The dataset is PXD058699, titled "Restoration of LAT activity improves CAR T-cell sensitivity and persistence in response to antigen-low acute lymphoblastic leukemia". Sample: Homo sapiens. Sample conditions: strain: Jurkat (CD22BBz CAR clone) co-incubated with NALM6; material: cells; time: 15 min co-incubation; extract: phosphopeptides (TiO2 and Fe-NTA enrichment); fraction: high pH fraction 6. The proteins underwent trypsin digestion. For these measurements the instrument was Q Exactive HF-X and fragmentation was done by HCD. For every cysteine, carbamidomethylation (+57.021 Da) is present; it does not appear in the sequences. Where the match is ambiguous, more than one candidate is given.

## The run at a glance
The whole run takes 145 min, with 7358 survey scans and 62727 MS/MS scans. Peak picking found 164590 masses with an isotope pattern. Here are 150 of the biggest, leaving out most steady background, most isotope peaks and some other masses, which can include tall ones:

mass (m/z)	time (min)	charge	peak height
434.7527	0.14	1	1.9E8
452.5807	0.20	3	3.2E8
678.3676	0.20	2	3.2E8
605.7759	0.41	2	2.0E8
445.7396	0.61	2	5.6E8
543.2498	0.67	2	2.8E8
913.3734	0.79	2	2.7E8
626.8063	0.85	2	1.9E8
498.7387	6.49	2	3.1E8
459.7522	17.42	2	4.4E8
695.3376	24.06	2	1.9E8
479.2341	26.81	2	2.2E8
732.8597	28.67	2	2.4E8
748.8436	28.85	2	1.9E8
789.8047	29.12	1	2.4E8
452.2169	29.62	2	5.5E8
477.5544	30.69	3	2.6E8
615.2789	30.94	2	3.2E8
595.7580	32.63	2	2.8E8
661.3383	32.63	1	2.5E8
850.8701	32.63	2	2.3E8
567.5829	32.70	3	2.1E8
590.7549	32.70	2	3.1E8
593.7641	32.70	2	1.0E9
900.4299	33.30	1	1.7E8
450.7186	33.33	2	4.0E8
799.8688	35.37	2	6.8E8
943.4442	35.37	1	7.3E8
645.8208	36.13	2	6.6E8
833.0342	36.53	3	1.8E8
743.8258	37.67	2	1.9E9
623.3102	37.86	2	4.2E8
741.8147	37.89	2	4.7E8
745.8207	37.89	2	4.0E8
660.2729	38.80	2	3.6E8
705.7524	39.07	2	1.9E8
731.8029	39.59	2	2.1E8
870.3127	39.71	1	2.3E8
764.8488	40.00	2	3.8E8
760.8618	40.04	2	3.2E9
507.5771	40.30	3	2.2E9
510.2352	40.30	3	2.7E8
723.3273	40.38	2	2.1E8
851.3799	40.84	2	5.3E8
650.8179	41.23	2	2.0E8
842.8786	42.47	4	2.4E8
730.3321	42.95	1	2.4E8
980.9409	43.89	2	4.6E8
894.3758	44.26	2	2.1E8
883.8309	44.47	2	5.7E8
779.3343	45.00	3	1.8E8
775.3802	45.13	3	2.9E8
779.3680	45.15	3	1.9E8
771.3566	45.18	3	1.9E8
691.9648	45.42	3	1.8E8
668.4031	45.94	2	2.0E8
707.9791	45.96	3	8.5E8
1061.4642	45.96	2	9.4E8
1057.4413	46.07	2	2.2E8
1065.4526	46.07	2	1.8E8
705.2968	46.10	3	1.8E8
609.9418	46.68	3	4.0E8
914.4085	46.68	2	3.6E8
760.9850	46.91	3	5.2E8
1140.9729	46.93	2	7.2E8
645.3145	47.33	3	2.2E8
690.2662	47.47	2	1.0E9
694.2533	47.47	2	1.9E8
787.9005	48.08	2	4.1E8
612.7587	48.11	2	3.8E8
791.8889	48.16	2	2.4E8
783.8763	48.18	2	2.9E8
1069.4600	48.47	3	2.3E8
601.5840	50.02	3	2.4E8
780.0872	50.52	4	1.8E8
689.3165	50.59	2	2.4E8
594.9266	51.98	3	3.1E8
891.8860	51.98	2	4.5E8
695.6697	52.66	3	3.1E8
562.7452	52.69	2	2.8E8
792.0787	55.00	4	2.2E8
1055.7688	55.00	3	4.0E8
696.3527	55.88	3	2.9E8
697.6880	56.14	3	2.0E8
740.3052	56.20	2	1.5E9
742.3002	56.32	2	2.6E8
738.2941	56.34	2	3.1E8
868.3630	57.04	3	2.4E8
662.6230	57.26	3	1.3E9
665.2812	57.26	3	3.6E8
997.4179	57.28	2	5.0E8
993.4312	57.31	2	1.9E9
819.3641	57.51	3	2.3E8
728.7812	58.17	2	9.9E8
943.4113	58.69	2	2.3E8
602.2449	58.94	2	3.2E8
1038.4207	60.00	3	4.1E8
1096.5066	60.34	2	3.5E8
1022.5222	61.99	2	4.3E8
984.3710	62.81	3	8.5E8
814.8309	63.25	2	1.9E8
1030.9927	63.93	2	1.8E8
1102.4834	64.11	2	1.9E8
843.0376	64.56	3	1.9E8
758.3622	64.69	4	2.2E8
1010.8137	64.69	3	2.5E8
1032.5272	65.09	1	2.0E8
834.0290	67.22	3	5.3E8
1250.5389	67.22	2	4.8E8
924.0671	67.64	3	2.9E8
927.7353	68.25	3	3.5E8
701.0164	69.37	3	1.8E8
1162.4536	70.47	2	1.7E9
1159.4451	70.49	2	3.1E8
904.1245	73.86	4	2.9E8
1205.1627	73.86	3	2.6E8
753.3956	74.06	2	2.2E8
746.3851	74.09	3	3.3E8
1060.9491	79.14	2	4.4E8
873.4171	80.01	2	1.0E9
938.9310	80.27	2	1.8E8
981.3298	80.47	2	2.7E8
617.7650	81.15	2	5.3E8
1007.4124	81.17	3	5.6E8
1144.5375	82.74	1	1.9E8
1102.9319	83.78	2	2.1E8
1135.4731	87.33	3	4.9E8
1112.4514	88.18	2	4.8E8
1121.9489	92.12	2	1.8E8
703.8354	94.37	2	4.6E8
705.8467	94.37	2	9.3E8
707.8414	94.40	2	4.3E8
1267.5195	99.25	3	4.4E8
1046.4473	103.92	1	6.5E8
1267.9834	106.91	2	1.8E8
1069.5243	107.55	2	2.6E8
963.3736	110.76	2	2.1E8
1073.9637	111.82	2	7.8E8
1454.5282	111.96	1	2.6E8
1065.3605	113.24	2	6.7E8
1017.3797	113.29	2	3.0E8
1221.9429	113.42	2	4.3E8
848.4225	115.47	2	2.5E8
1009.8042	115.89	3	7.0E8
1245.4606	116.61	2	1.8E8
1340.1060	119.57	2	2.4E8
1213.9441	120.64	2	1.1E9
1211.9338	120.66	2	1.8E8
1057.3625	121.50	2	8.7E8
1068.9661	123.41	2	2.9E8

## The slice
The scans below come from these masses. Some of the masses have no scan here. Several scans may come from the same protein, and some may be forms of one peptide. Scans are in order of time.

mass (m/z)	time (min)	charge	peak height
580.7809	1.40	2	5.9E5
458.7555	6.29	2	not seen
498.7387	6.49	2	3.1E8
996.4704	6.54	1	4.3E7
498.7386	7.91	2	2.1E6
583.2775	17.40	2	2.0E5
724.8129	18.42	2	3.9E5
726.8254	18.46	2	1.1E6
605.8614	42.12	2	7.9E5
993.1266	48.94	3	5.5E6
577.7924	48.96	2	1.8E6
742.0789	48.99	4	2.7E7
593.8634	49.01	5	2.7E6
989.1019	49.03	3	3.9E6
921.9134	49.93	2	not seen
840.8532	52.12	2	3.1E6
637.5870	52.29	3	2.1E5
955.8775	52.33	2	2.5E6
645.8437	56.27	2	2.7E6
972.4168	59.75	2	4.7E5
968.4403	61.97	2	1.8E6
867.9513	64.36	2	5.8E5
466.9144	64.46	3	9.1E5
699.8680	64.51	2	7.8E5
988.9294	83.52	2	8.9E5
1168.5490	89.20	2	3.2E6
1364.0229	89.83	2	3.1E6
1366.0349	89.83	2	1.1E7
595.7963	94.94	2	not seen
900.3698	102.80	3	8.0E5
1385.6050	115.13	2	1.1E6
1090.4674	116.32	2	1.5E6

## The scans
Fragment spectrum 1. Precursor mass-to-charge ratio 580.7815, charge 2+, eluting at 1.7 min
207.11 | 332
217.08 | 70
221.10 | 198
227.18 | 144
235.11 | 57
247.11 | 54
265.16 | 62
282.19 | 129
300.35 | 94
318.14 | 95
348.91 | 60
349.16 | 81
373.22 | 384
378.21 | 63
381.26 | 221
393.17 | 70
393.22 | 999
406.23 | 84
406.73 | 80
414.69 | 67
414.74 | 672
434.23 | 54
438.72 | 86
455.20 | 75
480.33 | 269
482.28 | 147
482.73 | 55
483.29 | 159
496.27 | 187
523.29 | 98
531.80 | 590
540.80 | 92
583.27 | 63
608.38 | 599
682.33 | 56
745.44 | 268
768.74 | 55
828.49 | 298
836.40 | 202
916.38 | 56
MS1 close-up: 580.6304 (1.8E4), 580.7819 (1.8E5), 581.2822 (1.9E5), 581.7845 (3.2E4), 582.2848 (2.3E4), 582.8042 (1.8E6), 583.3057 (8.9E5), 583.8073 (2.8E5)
Candidate sequences:
  AYT[+79.9663]HQVVTR[+6.0201] - firm, 99%
From: Cyclin-dependent kinase 7 (CDK7, P50613)
Marked peaks: 207.11: a2, 235.11: b2, 265.16: y2-NH3, 282.19: y2, 318.14: b3-H3PO4, 373.22: y6++, 381.26: y3, 414.74: y7-H3PO4++, 455.20: b4-H3PO4, 480.33: y4, 496.27: y8-H3PO4++, 531.80: p-H3PO4++, 608.38: y5, 682.33: b6-H3PO4, 745.44: y6, 828.49: y7-H3PO4

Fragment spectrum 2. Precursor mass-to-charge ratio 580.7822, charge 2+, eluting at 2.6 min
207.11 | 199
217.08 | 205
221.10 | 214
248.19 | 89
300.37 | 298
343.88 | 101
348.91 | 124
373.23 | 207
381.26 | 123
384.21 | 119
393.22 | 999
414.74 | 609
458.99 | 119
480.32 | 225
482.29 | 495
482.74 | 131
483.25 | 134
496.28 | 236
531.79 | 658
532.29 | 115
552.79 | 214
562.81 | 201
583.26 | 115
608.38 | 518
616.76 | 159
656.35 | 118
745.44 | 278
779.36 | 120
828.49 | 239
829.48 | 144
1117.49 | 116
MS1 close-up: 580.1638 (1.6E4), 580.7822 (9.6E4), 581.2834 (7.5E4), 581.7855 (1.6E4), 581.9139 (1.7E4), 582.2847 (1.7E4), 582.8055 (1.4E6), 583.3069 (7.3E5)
The same precursor as scan 1. Recurring here: that scan's y3, y4, y5, y6 and y6++.
Candidate sequences:
  AYT[+79.9663]HQVVTR[+6.0201] - firm, 99%
From: Cyclin-dependent kinase 7 (CDK7, P50613)
Marked peaks: 207.11: a2, 373.23: y6++, 381.26: y3, 414.74: y7-H3PO4++, 480.32: y4, 496.28: y8-H3PO4++, 531.79: p-H3PO4++, 583.26: b5-H3PO4, 608.38: y5, 745.44: y6, 828.49: y7-H3PO4

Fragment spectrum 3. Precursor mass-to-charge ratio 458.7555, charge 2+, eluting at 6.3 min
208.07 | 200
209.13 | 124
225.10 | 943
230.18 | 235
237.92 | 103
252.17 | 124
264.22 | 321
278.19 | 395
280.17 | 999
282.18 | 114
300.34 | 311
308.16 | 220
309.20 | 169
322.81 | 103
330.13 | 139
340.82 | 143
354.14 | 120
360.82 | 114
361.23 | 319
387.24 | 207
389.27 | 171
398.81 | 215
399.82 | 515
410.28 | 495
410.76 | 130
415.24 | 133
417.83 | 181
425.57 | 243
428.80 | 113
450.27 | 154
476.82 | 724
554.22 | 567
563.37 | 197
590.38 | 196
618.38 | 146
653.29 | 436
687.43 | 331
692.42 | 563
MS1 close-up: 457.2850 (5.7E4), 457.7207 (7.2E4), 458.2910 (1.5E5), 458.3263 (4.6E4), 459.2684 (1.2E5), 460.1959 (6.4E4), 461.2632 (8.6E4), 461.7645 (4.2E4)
Candidate sequences:
  SHEAEVLK[+4.0251] - firm, 99%
From: Stathmin (STMN1, P16949)
Marked peaks: 225.10: b2, 264.22: y2, 330.13: internal EAE, 354.14: b3, 415.24: y7++, 554.22: b5, 563.37: y5, 653.29: b6, 692.42: y6

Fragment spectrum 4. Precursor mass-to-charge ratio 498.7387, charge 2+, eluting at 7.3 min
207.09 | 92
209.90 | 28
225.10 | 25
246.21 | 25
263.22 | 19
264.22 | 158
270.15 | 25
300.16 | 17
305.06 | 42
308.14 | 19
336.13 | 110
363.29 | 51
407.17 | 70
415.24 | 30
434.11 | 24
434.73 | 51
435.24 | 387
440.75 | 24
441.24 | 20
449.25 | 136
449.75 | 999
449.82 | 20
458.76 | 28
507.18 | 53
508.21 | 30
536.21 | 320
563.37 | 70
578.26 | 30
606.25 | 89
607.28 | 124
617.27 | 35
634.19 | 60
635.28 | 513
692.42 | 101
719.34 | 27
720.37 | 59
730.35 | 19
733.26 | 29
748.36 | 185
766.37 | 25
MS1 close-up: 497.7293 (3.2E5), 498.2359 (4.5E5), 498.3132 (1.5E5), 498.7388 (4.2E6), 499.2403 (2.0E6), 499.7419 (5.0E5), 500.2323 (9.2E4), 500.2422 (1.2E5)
Relative to scan 3, the neutral mass is about 79.97 Da heavier. Recurring here: that scan's y2, y5, y6 and y7++. Shifted by that mass: that scan's b2 to 305.06, b3 to 434.11, b5 to 634.19, b6 to 733.26.
Candidate sequences:
  S[+79.9663]HEAEVLK[+4.0251] - firm, 99%
From: Stathmin (STMN1, P16949)
Marked peaks: 207.09: b2-H3PO4, 246.21: y2-H2O, 264.22: y2, 300.16: internal AEV, 305.06: b2, 336.13: b3-H3PO4, 363.29: y3, 407.17: b4-H3PO4, 415.24: y7++, 434.11: b3, 449.75: p-H3PO4++, 536.21: b5-H3PO4, 563.37: y5, 634.19: b5, 635.28: b6-H3PO4, 692.42: y6, 733.26: b6, 748.36: b7-H3PO4

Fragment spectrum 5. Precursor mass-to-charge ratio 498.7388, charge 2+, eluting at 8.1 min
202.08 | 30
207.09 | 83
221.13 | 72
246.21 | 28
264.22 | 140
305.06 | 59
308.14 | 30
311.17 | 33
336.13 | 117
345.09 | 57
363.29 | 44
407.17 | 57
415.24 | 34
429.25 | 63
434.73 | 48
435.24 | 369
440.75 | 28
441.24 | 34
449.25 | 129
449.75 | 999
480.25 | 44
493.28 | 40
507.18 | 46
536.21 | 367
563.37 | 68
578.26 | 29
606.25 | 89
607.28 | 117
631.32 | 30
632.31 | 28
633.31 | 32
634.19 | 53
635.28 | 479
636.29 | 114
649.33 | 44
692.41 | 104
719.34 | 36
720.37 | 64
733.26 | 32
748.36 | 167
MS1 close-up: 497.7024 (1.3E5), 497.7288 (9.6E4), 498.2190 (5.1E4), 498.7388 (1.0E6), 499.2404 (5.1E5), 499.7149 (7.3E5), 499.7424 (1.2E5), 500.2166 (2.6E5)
Same precursor as scan 4. Recurring here: scan 4's b2, b5, b6, y2, y3, y5, y6 and y7++.
Candidate sequences:
  S[+79.9663]HEAEVLK[+4.0251] - firm, 99%
From: Stathmin (STMN1, P16949)
Marked peaks: 207.09: b2-H3PO4, 246.21: y2-H2O, 264.22: y2, 305.06: b2, 336.13: b3-H3PO4, 363.29: y3, 407.17: b4-H3PO4, 415.24: y7++, 449.75: p-H3PO4++, 536.21: b5-H3PO4, 563.37: y5, 634.19: b5, 635.28: b6-H3PO4, 692.41: y6, 733.26: b6, 748.36: b7-H3PO4

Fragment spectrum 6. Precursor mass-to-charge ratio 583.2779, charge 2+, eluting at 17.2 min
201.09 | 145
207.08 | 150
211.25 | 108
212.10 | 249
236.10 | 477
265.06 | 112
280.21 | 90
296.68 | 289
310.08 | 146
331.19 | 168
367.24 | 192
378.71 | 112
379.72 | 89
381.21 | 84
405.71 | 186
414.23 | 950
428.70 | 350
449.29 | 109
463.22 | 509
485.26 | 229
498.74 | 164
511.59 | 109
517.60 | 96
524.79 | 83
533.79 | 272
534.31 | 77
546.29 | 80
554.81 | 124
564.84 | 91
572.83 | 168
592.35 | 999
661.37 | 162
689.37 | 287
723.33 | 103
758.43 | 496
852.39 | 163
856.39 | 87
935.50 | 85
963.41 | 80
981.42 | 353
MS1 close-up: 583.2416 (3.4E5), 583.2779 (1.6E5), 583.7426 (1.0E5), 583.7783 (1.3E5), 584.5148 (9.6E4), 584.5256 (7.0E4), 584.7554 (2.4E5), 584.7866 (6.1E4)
Candidate sequences:
  AIEENNNFSK - tentative, 60%
  ALEENNNFSK - speculative, 25%
Leucine and isoleucine cannot be told apart here.
From: Stathmin (STMN1, P16949) (or a close relative)
Marked peaks under the best match: 381.21: y3, 723.33: y6, 852.39: y7, 963.41: y8-H2O, 981.42: y8

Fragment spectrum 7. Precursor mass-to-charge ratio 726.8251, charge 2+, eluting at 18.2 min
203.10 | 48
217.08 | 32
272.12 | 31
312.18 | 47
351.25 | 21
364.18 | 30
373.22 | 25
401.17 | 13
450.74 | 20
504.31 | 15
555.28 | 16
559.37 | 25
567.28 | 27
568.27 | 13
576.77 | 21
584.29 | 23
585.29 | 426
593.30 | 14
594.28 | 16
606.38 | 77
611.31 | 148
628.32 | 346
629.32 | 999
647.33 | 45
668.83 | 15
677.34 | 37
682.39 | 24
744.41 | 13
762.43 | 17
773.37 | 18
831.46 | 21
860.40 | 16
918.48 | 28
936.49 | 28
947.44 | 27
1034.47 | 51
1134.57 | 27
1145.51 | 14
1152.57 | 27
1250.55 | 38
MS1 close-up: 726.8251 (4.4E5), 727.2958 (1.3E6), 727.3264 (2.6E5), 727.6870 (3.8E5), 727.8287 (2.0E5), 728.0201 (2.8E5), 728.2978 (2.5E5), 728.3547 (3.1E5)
Candidate sequences:
  TTSESSSS[+79.9663]PSASLK[+4.0251] - good, 85%
  other - speculative, 15%
From: Integrator complex subunit 12 (INTS12, Q96CB8)
Marked peaks: 203.10: b2, 272.12: b3-H2O, 351.25: y3, 401.17: b4-H2O, 606.38: y6, 762.43: y8-H3PO4, 773.37: y7, 860.40: y8, 936.49: y10-H3PO4, 947.44: y9, 1034.47: y10, 1145.51: y11-H2O, 1152.57: y12-H3PO4, 1250.55: y12

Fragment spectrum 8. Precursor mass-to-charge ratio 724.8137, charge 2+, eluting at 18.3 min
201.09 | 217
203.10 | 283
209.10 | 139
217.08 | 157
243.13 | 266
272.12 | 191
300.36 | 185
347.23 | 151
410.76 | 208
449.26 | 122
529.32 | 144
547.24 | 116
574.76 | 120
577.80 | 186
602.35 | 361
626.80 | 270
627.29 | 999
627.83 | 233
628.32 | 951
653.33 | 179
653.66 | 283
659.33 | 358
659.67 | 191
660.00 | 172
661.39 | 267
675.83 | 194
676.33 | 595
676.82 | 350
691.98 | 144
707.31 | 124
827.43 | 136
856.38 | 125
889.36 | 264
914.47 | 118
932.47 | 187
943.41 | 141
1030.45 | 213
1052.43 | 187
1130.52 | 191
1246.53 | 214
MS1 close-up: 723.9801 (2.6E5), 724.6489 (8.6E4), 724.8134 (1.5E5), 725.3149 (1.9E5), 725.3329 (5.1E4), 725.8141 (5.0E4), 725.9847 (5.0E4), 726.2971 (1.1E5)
Compared with scan 7, the neutral mass is about 4.02 Da lighter. Recurring here: that scan's b2. Moved by the same mass: scan 7's y3 to 347.23, y6 to 602.35, y8 to 856.38, y9 to 943.41, y10 to 1030.45.
Candidate sequences:
  TTSESSSS[+79.9663]PSASLK - fair, 70%
  TTSESSS[+79.9663]SPSASLK - speculative, 15%
  other - speculative, 15%
Too few site-determining ions to place the modification firmly.
From: Integrator complex subunit 12 (INTS12, Q96CB8)
Marked peaks under the best match: 203.10: b2, 272.12: b3-H2O, 347.23: y3, 602.35: y6, 675.83: p-H3PO4++, 856.38: y8, 932.47: y10-H3PO4, 943.41: y9, 1030.45: y10, 1246.53: y12

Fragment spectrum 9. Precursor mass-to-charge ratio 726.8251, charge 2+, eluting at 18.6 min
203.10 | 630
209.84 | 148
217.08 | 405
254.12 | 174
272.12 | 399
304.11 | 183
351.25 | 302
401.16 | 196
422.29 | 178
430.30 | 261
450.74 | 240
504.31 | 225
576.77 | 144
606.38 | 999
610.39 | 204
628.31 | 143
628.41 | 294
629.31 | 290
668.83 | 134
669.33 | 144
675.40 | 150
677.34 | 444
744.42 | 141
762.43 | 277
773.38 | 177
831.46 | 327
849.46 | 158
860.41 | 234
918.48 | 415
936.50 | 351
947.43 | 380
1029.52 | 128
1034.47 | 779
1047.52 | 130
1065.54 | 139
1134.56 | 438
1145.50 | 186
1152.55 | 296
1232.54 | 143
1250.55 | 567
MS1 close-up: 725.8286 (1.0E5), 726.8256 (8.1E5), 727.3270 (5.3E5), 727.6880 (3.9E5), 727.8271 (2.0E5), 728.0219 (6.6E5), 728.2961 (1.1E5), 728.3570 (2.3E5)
Same precursor as scan 7 and at about the same time. Shared peaks include that scan's b2, y3, y6, y8, y9, y10 and y12.
Candidate sequences:
  TTSESSSS[+79.9663]PSASLK[+4.0251] - firm, 98%
From: Integrator complex subunit 12 (INTS12, Q96CB8)
Marked peaks: 203.10: b2, 217.08: internal SE, 272.12: b3-H2O, 304.11: internal SES, 351.25: y3, 401.16: b4-H2O, 422.29: y4, 606.38: y6, 675.40: y7-H3PO4, 762.43: y8-H3PO4, 849.46: y9-H3PO4, 860.41: y8, 936.50: y10-H3PO4, 947.43: y9, 1034.47: y10, 1065.54: y11-H3PO4, 1145.50: y11-H2O, 1232.54: y12-H2O, 1250.55: y12

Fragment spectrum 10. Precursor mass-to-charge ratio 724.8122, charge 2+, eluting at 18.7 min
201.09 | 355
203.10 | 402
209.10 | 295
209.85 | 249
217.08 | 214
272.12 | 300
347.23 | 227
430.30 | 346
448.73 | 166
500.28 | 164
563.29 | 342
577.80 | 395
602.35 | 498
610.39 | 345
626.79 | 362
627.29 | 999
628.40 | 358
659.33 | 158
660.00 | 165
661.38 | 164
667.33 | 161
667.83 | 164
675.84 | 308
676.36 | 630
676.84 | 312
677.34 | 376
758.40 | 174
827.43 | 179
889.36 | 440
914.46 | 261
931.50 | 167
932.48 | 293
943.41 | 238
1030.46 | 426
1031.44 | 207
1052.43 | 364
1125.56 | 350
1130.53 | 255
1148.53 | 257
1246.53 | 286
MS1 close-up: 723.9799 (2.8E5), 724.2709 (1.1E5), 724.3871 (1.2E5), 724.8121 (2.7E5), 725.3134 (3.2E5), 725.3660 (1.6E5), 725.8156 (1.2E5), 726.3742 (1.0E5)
Relative to scan 7, this peptide measures about 4.03 Da lighter. Shared peaks include scan 7's b2. Moved by the same mass: scan 7's y3 to 347.23, y6 to 602.35, y9 to 943.41, y10 to 1030.46, y12 to 1246.53.
Candidate sequences:
  TTSESSSS[+79.9663]PSASLK - tentative, 60%
  TTSESSS[+79.9663]SPSASLK - speculative, 20%
  TTSESS[+79.9663]SSPSASLK - speculative, 5%
Too few site-determining ions to place the modification firmly.
From: Integrator complex subunit 12 (INTS12, Q96CB8)
Marked peaks under the best match: 203.10: b2, 272.12: b3-H2O, 347.23: y3, 602.35: y6, 758.40: y8-H3PO4, 932.48: y10-H3PO4, 943.41: y9, 1030.46: y10, 1148.53: y12-H3PO4, 1246.53: y12

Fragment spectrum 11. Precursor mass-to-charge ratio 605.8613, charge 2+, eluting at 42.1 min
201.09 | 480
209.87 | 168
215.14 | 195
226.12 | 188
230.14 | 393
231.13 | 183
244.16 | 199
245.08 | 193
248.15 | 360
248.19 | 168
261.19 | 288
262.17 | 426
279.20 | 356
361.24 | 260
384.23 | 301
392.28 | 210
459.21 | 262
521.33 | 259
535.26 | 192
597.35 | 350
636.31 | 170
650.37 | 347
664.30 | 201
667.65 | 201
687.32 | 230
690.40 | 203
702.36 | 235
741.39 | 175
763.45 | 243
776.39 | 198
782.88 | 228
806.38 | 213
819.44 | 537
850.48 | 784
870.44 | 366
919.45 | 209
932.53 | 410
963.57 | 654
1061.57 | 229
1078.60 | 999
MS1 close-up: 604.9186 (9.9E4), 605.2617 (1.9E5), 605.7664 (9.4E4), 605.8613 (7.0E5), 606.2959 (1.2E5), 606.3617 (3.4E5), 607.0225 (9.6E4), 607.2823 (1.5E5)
Candidate sequences:
  K[+4.0251]DLSLEEIQK[+4.0251] - firm, 99%
From: Stathmin (STMN1, P16949) (or a close relative)
Marked peaks: 230.14: b2-H2O, 231.13: b2-NH3, 248.15: b2, 261.19: y2-H2O, 262.17: y2-NH3, 279.20: y2, 361.24: b3, 392.28: y3, 459.21: internal SLEE, 521.33: y4, 597.35: p-NH3++, 650.37: y5, 690.40: b6, 763.45: y6, 819.44: b7, 850.48: y7, 932.53: b8, 963.57: y8, 1061.57: y9-NH3, 1078.60: y9

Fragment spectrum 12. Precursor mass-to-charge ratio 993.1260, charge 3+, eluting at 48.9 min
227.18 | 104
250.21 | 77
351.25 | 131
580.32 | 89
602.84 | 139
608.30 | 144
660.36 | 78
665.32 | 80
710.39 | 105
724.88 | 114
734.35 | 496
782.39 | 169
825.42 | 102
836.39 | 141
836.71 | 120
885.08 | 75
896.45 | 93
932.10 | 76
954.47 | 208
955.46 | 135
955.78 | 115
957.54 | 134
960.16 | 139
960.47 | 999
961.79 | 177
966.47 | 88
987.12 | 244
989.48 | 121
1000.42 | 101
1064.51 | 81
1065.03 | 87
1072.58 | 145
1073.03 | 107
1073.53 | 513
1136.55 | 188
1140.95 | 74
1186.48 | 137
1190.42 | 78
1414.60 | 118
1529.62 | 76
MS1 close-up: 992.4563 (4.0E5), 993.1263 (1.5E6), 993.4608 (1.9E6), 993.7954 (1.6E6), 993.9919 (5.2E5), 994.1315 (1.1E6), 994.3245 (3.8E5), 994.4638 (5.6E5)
Candidate sequences:
  ILEDHGS[+79.9663]PAGEIDDEDK[+4.0251]DK[+4.0251]DETETVK[+4.0251] - firm, 99%
From: Pericentriolar material 1 protein (PCM1, Q15154)
Marked peaks: 227.18: b2, 250.21: y2, 351.25: y3, 602.84: y10++, 608.30: b5, 660.36: y11++, 665.32: b6, 710.39: y6, 724.88: y12++, 734.35: b7-H3PO4, 782.39: y13++, 825.42: y7, 896.45: y15++, 957.54: y8, 960.47: p-H3PO4+++, 987.12: p-H2O+++, 989.48: y17++, 1000.42: b9, 1064.51: y19-H2O++, 1065.03: y19-NH3++, 1072.58: y9, 1073.53: y19++, 1136.55: y21-H3PO4++, 1186.48: b11, 1414.60: b13, 1529.62: b14

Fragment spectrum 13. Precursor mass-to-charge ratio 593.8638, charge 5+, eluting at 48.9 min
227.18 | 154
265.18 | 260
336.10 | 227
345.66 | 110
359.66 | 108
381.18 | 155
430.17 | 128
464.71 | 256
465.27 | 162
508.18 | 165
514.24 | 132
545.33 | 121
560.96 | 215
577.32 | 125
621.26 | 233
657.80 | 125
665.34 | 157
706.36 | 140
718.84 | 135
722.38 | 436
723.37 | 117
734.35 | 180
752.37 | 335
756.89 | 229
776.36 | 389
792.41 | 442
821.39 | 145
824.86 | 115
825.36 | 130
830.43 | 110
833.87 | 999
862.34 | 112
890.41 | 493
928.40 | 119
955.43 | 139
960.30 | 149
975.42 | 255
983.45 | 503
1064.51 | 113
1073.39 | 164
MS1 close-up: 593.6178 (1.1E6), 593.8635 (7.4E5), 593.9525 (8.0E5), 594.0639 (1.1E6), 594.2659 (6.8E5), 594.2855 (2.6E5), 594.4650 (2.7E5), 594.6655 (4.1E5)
Against scan 12, the neutral mass is about 12.07 Da lighter. Shared peaks include scan 12's b2. Moved by the same mass, divided by the ion's charge: scan 12's y12++ to 718.84, y13++ to 776.36, y15++ to 890.41, y17++ to 983.45.
Candidate sequences:
  ILEDHGS[+79.9663]PAGEIDDEDKDKDETETVK - good, 90%
From: Pericentriolar material 1 protein (PCM1, Q15154)
Marked peaks: 227.18: b2, 336.10: internal S[+79.9663]PA, 577.32: y5, 706.36: y6, 718.84: y12++, 734.35: b7-H3PO4, 776.36: y13++, 821.39: y7, 824.86: y14-H2O++, 825.36: y14-NH3++, 833.87: y14++, 890.41: y15++, 983.45: y17++, 1064.51: y9

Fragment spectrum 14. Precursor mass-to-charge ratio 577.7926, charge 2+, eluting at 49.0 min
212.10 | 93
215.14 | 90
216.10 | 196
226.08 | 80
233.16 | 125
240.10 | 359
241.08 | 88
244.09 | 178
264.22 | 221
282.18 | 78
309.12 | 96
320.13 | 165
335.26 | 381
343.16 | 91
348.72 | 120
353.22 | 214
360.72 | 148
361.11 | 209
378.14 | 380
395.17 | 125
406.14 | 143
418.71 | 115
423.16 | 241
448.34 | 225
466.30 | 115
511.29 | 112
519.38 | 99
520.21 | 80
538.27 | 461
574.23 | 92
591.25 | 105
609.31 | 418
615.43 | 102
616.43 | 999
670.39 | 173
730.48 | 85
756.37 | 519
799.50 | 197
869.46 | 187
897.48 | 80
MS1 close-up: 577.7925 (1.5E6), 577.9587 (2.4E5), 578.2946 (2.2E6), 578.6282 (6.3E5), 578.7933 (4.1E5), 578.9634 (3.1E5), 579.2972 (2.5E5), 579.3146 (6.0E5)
Candidate sequences:
  EQS[+79.9663]NPALAIK[+4.0251] - firm, 99%
From: Cyclin-dependent kinase 7 (CDK7, P50613)
Marked peaks: 240.10: b2-H2O, 241.08: b2-NH3, 264.22: y2, 282.18: internal PAL, 335.26: y3, 353.22: internal PALA, 448.34: y4, 466.30: internal PALAI, 519.38: y5, 616.43: y6, 730.48: y7, 799.50: y8-H3PO4, 897.48: y8

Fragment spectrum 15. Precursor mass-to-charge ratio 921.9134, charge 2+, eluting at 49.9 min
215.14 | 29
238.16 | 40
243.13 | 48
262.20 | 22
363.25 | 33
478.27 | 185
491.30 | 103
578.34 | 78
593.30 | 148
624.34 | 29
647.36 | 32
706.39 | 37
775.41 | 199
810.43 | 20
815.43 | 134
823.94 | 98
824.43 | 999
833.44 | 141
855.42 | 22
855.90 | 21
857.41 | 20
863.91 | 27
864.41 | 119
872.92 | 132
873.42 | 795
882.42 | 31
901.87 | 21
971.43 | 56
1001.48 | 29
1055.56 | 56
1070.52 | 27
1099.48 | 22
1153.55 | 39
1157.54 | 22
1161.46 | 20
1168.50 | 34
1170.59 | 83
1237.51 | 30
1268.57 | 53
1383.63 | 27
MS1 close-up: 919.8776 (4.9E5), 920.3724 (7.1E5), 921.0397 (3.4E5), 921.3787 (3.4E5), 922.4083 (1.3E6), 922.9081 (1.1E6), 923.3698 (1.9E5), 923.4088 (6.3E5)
Candidate sequences:
  R[+6.0201]VTNDIS[+79.9663]PES[+79.9663]SPGVGR[+6.0201] - fair, 80%
  R[+6.0201]VTNDIS[+79.9663]PESS[+79.9663]PGVGR[+6.0201] - speculative, 10%
Too few site-determining ions to place the modification firmly.
From: Pericentriolar material 1 protein (PCM1, Q15154)
Marked peaks under the best match: 238.16: y2, 262.20: b2, 363.25: b3, 491.30: y5, 578.34: y6, 647.36: y7-H3PO4, 971.43: y9, 1153.55: y11-H3PO4, 1268.57: y12-H3PO4

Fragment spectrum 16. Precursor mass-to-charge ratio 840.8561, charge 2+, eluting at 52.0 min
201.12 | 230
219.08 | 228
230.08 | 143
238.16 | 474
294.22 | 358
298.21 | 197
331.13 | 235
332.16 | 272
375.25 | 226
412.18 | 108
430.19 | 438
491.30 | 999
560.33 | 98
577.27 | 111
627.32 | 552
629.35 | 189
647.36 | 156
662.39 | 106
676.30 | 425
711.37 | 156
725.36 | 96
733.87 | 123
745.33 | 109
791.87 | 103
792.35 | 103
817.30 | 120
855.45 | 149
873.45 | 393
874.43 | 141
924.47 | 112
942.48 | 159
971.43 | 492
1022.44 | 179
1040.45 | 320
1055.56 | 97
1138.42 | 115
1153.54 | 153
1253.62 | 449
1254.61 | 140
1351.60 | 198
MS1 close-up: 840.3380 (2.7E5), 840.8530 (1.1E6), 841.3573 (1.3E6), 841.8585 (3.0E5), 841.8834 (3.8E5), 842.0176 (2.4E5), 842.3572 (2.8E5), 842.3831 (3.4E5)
Candidate sequences:
  VTNDIS[+79.9663]PESS[+79.9663]PGVGR[+6.0201] - good, 95%
From: Pericentriolar material 1 protein (PCM1, Q15154)
Marked peaks: 201.12: b2, 230.08: internal ND, 238.16: y2, 331.13: internal TND, 412.18: b4-H2O, 430.19: b4, 491.30: y5, 560.33: y6-H3PO4, 577.27: y11-H3PO4++, 647.36: y7-H3PO4, 745.33: y7, 791.87: p-H3PO4++, 873.45: y9-H3PO4, 971.43: y9, 1040.45: y10-H3PO4, 1138.42: y10, 1153.54: y11-H3PO4

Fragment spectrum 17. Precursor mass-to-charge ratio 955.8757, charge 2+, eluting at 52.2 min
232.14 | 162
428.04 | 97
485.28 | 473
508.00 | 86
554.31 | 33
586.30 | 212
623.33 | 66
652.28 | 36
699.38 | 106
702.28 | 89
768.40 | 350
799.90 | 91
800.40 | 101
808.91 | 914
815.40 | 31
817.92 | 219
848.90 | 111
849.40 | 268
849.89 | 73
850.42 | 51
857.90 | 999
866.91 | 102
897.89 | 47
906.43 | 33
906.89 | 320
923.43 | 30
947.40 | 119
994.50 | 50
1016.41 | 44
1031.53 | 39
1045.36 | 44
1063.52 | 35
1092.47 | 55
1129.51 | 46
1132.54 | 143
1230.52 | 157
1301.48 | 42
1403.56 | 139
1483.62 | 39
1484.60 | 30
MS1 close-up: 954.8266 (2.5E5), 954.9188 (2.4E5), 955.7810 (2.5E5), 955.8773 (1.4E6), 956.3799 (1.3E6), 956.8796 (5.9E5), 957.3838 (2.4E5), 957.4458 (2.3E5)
Candidate sequences:
  RVTNDIS[+79.9663]PES[+79.9663]S[+79.9663]PGVGR - good, 90%
From: Pericentriolar material 1 protein (PCM1, Q15154)
Marked peaks: 232.14: y2, 485.28: y5, 554.31: y6-H3PO4, 586.30: b5, 652.28: y6, 699.38: b6, 768.40: b7-H3PO4, 906.89: p-H3PO4++, 947.40: y9-H3PO4, 994.50: b9-H3PO4, 1092.47: b9

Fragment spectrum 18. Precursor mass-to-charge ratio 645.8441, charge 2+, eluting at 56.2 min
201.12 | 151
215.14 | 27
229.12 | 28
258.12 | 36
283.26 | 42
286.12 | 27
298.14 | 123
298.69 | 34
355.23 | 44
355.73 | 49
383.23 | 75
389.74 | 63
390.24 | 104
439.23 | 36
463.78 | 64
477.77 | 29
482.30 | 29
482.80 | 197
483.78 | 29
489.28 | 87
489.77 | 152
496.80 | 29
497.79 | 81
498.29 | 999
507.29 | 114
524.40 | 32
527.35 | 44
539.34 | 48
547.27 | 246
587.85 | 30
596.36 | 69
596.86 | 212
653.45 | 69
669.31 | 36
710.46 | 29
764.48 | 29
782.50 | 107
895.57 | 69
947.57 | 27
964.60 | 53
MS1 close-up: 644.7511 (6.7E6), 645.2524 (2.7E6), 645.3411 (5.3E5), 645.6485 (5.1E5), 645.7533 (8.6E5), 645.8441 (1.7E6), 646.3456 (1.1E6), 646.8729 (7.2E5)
Candidate sequences:
  DLS[+79.9663]LEEIQK[+4.0251]K[+4.0251] - firm, 99%
From: Stathmin (STMN1, P16949) (or a close relative)
Marked peaks: 201.12: a2, 229.12: b2, 283.26: y2, 298.14: b3-H3PO4, 383.23: y6-NH3++, 482.80: y8-H3PO4++, 524.40: y4, 539.34: y9-H3PO4++, 596.86: p-H3PO4++, 653.45: y5, 669.31: b6-H3PO4, 764.48: y6-H2O, 895.57: y7, 964.60: y8-H3PO4

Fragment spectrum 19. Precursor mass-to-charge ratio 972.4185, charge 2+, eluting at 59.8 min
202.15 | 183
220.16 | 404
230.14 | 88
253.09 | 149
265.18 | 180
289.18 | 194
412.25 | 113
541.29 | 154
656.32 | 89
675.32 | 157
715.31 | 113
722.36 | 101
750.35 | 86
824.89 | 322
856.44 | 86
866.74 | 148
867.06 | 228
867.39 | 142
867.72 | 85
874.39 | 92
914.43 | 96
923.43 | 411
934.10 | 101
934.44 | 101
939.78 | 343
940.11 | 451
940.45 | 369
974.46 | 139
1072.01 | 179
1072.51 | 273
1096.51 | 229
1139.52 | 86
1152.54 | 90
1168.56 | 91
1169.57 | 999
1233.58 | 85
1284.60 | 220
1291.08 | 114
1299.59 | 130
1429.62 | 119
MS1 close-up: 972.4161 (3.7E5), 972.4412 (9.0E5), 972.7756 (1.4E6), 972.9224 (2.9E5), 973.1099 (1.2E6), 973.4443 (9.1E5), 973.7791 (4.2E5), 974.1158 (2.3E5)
Candidate sequences:
  S[+79.9663]SLVDEHPEDAEFEQK[+4.0251] - tentative, 50%
  other - tentative, 50%
From: Pericentriolar material 1 protein (PCM1, Q15154), if the peptide is right
Marked peaks: 750.35: b7-H3PO4, 923.43: p-H3PO4++, 1096.51: y9, 1233.58: y10

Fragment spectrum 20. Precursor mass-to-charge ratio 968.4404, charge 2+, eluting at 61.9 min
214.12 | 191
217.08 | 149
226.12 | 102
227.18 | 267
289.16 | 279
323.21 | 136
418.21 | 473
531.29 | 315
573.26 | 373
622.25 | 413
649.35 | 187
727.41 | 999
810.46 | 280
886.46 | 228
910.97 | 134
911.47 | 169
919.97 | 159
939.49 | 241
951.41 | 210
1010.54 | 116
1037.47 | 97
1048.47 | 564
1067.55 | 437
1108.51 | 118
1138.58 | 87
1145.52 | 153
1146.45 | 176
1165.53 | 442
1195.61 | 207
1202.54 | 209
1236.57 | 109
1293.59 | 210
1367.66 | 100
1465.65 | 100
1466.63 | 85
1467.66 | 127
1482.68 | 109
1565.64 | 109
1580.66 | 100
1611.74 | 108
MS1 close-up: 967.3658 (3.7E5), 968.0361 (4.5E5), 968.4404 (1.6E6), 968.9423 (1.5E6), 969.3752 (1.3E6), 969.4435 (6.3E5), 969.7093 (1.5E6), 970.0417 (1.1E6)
Candidate sequences:
  IIEDGDGAGAET[+79.9663]PVIENR - firm, 99%
From: a variant or close relative of Pericentriolar material 1 protein (PCM1, Q15154)
Marked peaks: 227.18: b2, 289.16: y2, 418.21: y3, 531.29: y4, 727.41: y6, 810.46: y7-H3PO4, 939.49: y8-H3PO4, 1010.54: y9-H3PO4, 1037.47: y8, 1067.55: y10-H3PO4, 1108.51: y9, 1138.58: y11-H3PO4, 1165.53: y10, 1195.61: y12-H3PO4, 1236.57: y11, 1293.59: y12, 1367.66: y14-H3PO4, 1465.65: y14, 1482.68: y15-H3PO4, 1580.66: y15, 1611.74: y16-H3PO4

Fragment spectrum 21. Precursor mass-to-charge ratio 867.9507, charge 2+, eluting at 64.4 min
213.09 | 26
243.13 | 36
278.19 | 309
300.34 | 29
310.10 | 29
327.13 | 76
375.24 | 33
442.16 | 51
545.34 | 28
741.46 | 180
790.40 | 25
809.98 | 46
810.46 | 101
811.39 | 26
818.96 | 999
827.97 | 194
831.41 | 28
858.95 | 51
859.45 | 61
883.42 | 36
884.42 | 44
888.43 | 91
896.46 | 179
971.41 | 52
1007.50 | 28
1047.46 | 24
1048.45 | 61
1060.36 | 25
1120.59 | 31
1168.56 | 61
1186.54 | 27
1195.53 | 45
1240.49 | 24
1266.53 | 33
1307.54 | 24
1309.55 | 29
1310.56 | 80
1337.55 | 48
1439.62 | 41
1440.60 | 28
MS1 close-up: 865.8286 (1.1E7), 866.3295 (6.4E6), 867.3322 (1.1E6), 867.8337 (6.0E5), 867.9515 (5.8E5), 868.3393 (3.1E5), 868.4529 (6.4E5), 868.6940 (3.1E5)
Candidate sequences:
  RQGLAETAS[+79.9663]PVAVSLR - tentative, 55%
  other - tentative, 45%
From: Pericentriolar material 1 protein (PCM1, Q15154), if the peptide is right
Marked peaks: 375.24: y3, 545.34: y5, 741.46: y7, 818.96: p-H3PO4++, 858.95: p-H2O++, 859.45: p-NH3++, 896.46: b9-H3PO4

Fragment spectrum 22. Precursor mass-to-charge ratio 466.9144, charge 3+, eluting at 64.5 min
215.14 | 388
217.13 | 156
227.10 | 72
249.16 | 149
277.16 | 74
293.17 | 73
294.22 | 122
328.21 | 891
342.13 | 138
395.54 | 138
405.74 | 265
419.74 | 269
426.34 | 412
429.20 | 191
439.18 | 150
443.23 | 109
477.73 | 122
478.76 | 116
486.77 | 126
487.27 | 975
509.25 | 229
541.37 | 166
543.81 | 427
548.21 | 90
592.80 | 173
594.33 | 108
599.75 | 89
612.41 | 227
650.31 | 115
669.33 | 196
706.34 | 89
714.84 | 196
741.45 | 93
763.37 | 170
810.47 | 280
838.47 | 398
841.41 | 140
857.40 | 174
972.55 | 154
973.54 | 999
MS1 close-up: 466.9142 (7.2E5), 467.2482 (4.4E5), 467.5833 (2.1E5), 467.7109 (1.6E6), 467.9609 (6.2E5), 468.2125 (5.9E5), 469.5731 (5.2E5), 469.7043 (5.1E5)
Candidate sequences:
  LTIYS[+79.9663]EADLR[+6.0201]K[+4.0251] - firm, 99%
From: Pericentriolar material 1 protein (PCM1, Q15154)
Marked peaks: 215.14: b2, 249.16: internal IY-CO, 277.16: internal IY, 395.54: y9+++, 405.74: y7-H3PO4++, 426.34: y3, 487.27: y8-H3PO4++, 541.37: y4, 543.81: y9-H3PO4++, 592.80: y9++, 594.33: y10-H3PO4++, 612.41: y5, 741.45: y6, 810.47: y7-H3PO4, 973.54: y8-H3PO4

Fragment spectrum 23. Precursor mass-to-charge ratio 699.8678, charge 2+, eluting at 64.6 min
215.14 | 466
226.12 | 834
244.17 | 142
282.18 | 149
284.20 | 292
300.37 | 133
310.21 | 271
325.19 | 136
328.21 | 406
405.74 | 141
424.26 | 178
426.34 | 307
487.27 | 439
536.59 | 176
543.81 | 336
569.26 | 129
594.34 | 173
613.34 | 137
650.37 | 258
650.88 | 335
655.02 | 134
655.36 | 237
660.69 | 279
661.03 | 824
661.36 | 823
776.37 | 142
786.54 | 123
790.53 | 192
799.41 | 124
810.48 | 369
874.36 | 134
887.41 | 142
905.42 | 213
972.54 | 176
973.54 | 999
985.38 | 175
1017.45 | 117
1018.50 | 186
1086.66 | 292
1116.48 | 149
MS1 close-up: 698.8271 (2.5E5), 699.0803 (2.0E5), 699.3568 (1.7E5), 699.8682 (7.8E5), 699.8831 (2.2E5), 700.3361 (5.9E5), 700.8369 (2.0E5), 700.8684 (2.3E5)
Candidate sequences:
  LTIYS[+79.9663]EADLR[+6.0201]K[+4.0251] - firm, 99%
From: Pericentriolar material 1 protein (PCM1, Q15154)
Marked peaks: 215.14: b2, 310.21: b3-H2O, 405.74: y7-H3PO4++, 426.34: y3, 487.27: y8-H3PO4++, 543.81: y9-H3PO4++, 594.34: y10-H3PO4++, 650.88: p-H3PO4++, 810.48: y7-H3PO4, 973.54: y8-H3PO4

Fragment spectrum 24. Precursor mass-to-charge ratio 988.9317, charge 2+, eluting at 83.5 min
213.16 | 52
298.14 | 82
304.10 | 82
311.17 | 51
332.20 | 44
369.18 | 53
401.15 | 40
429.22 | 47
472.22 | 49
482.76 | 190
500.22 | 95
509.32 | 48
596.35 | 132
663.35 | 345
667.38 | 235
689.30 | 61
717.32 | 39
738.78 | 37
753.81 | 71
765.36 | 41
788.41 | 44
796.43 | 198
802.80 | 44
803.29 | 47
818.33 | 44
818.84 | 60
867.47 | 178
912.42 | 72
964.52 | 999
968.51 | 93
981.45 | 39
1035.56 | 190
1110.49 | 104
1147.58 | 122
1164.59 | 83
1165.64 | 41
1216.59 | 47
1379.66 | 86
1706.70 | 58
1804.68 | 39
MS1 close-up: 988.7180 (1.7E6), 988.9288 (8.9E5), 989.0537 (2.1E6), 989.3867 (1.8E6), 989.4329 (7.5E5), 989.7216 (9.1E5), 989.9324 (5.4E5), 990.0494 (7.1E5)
Candidate sequences:
  [+42.0106]-M[+15.9949]NPVYS[+79.9663]PGSSGVPYANAK - good, 90%
From: Myelin-associated neurite-outgrowth inhibitor (FAM168B, A1KXE4)
Marked peaks: 304.10: b2, 311.17: internal NPV, 332.20: y3, 401.15: b3, 472.22: a4, 500.22: b4, 663.35: y6, 1147.58: y12, 1379.66: y14-H3PO4

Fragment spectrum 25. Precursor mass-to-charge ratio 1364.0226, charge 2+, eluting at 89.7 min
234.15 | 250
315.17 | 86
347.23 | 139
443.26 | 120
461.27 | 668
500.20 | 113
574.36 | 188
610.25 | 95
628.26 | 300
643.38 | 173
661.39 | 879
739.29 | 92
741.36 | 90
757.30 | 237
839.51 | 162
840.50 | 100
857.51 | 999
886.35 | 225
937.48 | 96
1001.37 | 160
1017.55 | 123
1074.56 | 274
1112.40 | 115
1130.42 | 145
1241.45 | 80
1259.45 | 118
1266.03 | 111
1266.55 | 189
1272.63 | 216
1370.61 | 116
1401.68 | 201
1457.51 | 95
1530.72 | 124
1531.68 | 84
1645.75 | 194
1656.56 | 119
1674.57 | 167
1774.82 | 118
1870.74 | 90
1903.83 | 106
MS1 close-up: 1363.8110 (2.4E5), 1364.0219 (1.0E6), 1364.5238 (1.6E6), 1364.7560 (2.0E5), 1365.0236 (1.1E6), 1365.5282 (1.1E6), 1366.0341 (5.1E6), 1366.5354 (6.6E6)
Candidate sequences:
  SDIS[+79.9663]DQEEDEES[+79.9663]EGCPVSINLSK - fair, 75%
  S[+79.9663]DISDQEEDEES[+79.9663]EGCPVSINLSK - speculative, 25%
Too few site-determining ions to place the modification firmly.
From: Pericentriolar material 1 protein (PCM1, Q15154)
Marked peaks under the best match: 234.15: y2, 315.17: internal SIN, 347.23: y3, 443.26: y4-H2O, 461.27: y4, 500.20: b5-H3PO4, 574.36: y5, 628.26: b6-H3PO4, 643.38: y6-H2O, 661.39: y6, 757.30: b7-H3PO4, 839.51: y8-H2O, 857.51: y8, 886.35: b8-H3PO4, 1001.37: b9-H3PO4, 1017.55: y9, 1074.56: y10, 1130.42: b10-H3PO4, 1259.45: b11-H3PO4, 1272.63: y12-H3PO4, 1370.61: y12, 1401.68: y13-H3PO4, 1530.72: y14-H3PO4, 1645.75: y15-H3PO4, 1903.83: y17-H3PO4

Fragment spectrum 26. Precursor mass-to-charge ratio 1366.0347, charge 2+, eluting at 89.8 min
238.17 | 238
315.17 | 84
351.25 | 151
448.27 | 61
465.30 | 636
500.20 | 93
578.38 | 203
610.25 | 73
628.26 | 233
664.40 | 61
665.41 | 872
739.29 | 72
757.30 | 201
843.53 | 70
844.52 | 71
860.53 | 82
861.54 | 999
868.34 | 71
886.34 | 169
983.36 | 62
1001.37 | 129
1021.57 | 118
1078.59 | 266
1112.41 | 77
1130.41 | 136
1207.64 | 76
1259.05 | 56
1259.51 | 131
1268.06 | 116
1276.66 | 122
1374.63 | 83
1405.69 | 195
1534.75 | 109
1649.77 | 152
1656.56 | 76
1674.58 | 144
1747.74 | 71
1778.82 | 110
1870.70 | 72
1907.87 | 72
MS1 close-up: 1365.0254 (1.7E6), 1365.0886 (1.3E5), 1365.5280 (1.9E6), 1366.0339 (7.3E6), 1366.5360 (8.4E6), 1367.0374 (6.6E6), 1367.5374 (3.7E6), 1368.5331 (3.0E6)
Candidate sequences:
  SDIS[+79.9663]DQEEDEES[+79.9663]EGCPVSINLSK[+4.0251] - fair, 80%
  S[+79.9663]DISDQEEDEES[+79.9663]EGCPVSINLSK[+4.0251] - speculative, 20%
Too few site-determining ions to place the modification firmly.
From: Pericentriolar material 1 protein (PCM1, Q15154)
Marked peaks under the best match: 238.17: y2, 315.17: internal SIN, 351.25: y3, 448.27: y4-NH3, 465.30: y4, 500.20: b5-H3PO4, 578.38: y5, 628.26: b6-H3PO4, 665.41: y6, 757.30: b7-H3PO4, 843.53: y8-H2O, 861.54: y8, 886.34: b8-H3PO4, 1001.37: b9-H3PO4, 1021.57: y9, 1078.59: y10, 1130.41: b10-H3PO4, 1276.66: y12-H3PO4, 1374.63: y12, 1405.69: y13-H3PO4, 1534.75: y14-H3PO4, 1649.77: y15-H3PO4, 1747.74: y15, 1778.82: y16-H3PO4

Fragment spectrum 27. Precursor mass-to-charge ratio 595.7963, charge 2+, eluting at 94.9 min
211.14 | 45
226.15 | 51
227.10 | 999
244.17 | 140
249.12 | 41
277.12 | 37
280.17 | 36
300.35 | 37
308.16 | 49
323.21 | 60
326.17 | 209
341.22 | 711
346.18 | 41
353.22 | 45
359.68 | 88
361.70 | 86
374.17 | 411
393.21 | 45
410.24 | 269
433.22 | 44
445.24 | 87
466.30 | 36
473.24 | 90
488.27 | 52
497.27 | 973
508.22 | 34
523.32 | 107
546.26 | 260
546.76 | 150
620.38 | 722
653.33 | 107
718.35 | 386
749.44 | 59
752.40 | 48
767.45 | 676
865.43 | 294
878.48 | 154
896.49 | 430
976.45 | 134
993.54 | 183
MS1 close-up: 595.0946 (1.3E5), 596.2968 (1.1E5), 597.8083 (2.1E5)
Candidate sequences:
  VPEFPLS[+79.9663]PPK - firm, 99%
From: Stathmin (STMN1, P16949)
Marked peaks: 211.14: internal PL, 226.15: y2-H2O, 227.10: internal PE, 244.17: y2, 249.12: internal EF-CO, 277.12: internal EF, 308.16: b3-H2O, 323.21: y3-H2O, 326.17: b3, 341.22: y3, 359.68: y6++, 374.17: internal PEF, 410.24: y4-H3PO4, 433.22: y7++, 445.24: a4, 473.24: b4, 497.27: y9-H3PO4++, 508.22: y4, 523.32: y5-H3PO4, 546.26: y9++, 620.38: y6-H3PO4, 718.35: y6, 752.40: b7-H3PO4, 767.45: y7-H3PO4, 865.43: y7, 896.49: y8-H3PO4, 976.45: y8-H2O, 993.54: y9-H3PO4

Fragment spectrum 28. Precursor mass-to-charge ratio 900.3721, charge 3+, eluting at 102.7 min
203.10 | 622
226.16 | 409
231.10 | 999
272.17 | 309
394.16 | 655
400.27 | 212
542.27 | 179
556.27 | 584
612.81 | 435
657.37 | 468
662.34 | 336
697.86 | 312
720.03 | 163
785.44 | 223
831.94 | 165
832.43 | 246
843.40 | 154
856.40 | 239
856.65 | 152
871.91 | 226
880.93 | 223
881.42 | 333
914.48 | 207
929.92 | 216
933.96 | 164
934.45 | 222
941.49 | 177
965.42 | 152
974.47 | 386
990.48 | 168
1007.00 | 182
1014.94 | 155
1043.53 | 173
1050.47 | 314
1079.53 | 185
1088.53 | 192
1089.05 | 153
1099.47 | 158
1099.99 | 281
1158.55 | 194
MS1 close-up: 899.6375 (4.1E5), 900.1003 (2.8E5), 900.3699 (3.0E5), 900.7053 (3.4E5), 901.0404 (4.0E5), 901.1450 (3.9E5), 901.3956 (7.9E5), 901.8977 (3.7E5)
Candidate sequences:
  TEYMAFPKPFES[+79.9663]S[+79.9663]S[+79.9663]SIGAEKPR - speculative, 20%
  TEYMAFPKPFES[+79.9663]SS[+79.9663]S[+79.9663]IGAEKPR - speculative, 15%
  TEYMAFPKPFES[+79.9663]S[+79.9663]SS[+79.9663]IGAEKPR - speculative, 15%
  TEYMAFPKPFESS[+79.9663]S[+79.9663]S[+79.9663]IGAEKPR - speculative, 15%
  other - speculative, 35%
Too few site-determining ions to place the modification firmly.
From: Pericentriolar material 1 protein (PCM1, Q15154), if the peptide is right
Marked peaks under the best match: 203.10: a2, 231.10: b2, 272.17: y2, 394.16: b3, 400.27: y3, 657.37: y6, 929.92: y16-H3PO4++

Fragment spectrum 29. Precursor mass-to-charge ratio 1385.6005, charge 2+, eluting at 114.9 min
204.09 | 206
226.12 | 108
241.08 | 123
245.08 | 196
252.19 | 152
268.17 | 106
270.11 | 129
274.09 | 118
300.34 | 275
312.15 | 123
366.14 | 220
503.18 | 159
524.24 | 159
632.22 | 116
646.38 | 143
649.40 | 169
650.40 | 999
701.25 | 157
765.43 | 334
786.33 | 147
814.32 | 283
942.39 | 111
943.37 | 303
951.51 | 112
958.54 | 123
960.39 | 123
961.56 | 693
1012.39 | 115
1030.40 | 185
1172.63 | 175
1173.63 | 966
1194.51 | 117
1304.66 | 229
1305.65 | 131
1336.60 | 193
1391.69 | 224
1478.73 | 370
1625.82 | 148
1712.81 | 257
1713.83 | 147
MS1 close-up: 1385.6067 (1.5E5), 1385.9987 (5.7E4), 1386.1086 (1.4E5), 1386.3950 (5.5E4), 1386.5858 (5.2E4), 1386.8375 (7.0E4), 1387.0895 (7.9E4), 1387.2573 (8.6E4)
Candidate sequences:
  QFDEES[+79.9663]LESFSSMPDPVDPTTVTK[+4.0251] - fair, 70%
  QFDEESLES[+79.9663]FSSMPDPVDPTTVTK[+4.0251] - speculative, 20%
Too few site-determining ions to place the modification firmly.
From: Pericentriolar material 1 protein (PCM1, Q15154)
Marked peaks under the best match: 245.08: internal DE, 252.19: y2, 312.15: internal DPV, 503.18: b4-NH3, 524.24: internal PDPVD, 632.22: b5-NH3, 650.40: y6, 765.43: y7, 960.39: b8-H3PO4, 961.56: y9, 1173.63: y11, 1194.51: b10-H3PO4, 1304.66: y12, 1336.60: p-H3PO4++, 1391.69: y13, 1478.73: y14, 1625.82: y15, 1712.81: y16

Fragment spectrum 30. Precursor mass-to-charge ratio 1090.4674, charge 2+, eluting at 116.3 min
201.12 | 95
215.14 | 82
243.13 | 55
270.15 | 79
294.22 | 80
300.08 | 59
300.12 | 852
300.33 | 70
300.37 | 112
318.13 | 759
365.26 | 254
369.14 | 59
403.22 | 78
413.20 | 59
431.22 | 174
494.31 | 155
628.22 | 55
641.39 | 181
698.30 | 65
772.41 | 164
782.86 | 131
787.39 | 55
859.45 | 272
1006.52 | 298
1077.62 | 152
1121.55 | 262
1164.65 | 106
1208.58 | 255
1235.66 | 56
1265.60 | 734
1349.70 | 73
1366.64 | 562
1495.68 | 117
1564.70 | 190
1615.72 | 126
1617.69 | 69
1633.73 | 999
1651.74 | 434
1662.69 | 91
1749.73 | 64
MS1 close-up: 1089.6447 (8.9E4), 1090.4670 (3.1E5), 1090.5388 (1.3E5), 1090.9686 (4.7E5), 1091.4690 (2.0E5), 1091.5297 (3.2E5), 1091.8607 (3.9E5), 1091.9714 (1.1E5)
Candidate sequences:
  STEISS[+79.9663]ETGSDFSMFEALR[+6.0201] - firm, 99%
From: Pericentriolar material 1 protein (PCM1, Q15154)
Marked peaks: 201.12: internal IS, 215.14: internal EI-CO, 243.13: internal EI, 294.22: y2, 300.12: b3-H2O, 318.13: b3, 365.26: y3, 403.22: a4, 413.20: b4-H2O, 431.22: b4, 494.31: y4, 772.41: y6, 782.86: y14-H3PO4++, 859.45: y7, 1006.52: y8, 1121.55: y9, 1208.58: y10, 1265.60: y11, 1366.64: y12, 1495.68: y13, 1564.70: y14-H3PO4, 1651.74: y15-H3PO4, 1662.69: y14, 1749.73: y15

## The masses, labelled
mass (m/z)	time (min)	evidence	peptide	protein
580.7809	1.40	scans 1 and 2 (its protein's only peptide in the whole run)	AYT[+79.9663]HQVVTR[+6.0201]	CDK7 (rests on one peptide)
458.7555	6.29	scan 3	SHEAEVLK[+4.0251]	STMN1
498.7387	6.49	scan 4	S[+79.9663]HEAEVLK[+4.0251]	STMN1
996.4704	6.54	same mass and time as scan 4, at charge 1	S[+79.9663]HEAEVLK[+4.0251]	STMN1
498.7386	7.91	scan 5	S[+79.9663]HEAEVLK[+4.0251]	STMN1
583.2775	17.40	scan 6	AIEENNNFSK (I or L uncertain)	STMN1 (or a close relative)
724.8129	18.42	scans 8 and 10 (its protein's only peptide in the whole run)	TTSESSSS[+79.9663]PSASLK (site uncertain)	INTS12 (rests on one peptide)
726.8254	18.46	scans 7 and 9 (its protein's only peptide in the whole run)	TTSESSSS[+79.9663]PSASLK[+4.0251]	INTS12 (rests on one peptide)
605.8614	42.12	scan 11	K[+4.0251]DLSLEEIQK[+4.0251]	STMN1 (or a close relative)
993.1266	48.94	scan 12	ILEDHGS[+79.9663]PAGEIDDEDK[+4.0251]DK[+4.0251]DETETVK[+4.0251]	PCM1
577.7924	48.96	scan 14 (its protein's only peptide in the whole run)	EQS[+79.9663]NPALAIK[+4.0251]	CDK7 (rests on one peptide)
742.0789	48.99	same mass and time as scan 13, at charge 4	ILEDHGS[+79.9663]PAGEIDDEDKDKDETETVK	PCM1
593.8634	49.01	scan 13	ILEDHGS[+79.9663]PAGEIDDEDKDKDETETVK	PCM1
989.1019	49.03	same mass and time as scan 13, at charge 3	ILEDHGS[+79.9663]PAGEIDDEDKDKDETETVK	PCM1
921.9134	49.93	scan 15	R[+6.0201]VTNDIS[+79.9663]PES[+79.9663]SPGVGR[+6.0201] (site uncertain)	PCM1
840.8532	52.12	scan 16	VTNDIS[+79.9663]PESS[+79.9663]PGVGR[+6.0201]	PCM1
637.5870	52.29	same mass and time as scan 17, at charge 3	RVTNDIS[+79.9663]PES[+79.9663]S[+79.9663]PGVGR	PCM1
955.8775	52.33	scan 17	RVTNDIS[+79.9663]PES[+79.9663]S[+79.9663]PGVGR	PCM1
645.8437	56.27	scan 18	DLS[+79.9663]LEEIQK[+4.0251]K[+4.0251]	STMN1 (or a close relative)
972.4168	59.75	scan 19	S[+79.9663]SLVDEHPEDAEFEQK[+4.0251] (uncertain)	PCM1, if the peptide is right
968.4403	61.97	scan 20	IIEDGDGAGAET[+79.9663]PVIENR	a variant or close relative of PCM1
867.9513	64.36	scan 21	RQGLAETAS[+79.9663]PVAVSLR (uncertain)	PCM1, if the peptide is right
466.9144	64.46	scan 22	LTIYS[+79.9663]EADLR[+6.0201]K[+4.0251]	PCM1
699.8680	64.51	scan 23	LTIYS[+79.9663]EADLR[+6.0201]K[+4.0251]	PCM1
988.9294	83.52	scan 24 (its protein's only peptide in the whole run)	[+42.0106]-M[+15.9949]NPVYS[+79.9663]PGSSGVPYANAK	FAM168B (rests on one peptide)
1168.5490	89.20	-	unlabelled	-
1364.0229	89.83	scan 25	SDIS[+79.9663]DQEEDEES[+79.9663]EGCPVSINLSK (site uncertain)	PCM1
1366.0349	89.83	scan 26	SDIS[+79.9663]DQEEDEES[+79.9663]EGCPVSINLSK[+4.0251] (site uncertain)	PCM1
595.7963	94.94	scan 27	VPEFPLS[+79.9663]PPK	STMN1
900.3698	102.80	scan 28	TEYMAFPKPFES[+79.9663]S[+79.9663]S[+79.9663]SIGAEKPR (only a guess)	PCM1, if the peptide is right
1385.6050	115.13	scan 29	QFDEES[+79.9663]LESFSSMPDPVDPTTVTK[+4.0251] (site uncertain)	PCM1
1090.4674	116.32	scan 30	STEISS[+79.9663]ETGSDFSMFEALR[+6.0201]	PCM1

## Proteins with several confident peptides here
- Scans 1, 2 and 14: 2 peptides of Cyclin-dependent kinase 7 (CDK7, P50613). These scans cover residues 168-176 and 319-328 of its 346 residues.
- Scans 3, 4, 5, 6, 11, 18 and 27: 5 peptides of Stathmin (STMN1, P16949). These scans cover residues 32-41, 43-53, 63-70 and 86-95 of its 149 residues. 3 of the peptides could also come from a close relative.
- Scans 12, 13, 15, 16, 17, 20, 22, 23, 25, 26, 29 and 30: 8 peptides of Pericentriolar material 1 protein (PCM1, Q15154) or of its close relatives. Scans 19, 21 and 28 may belong here too.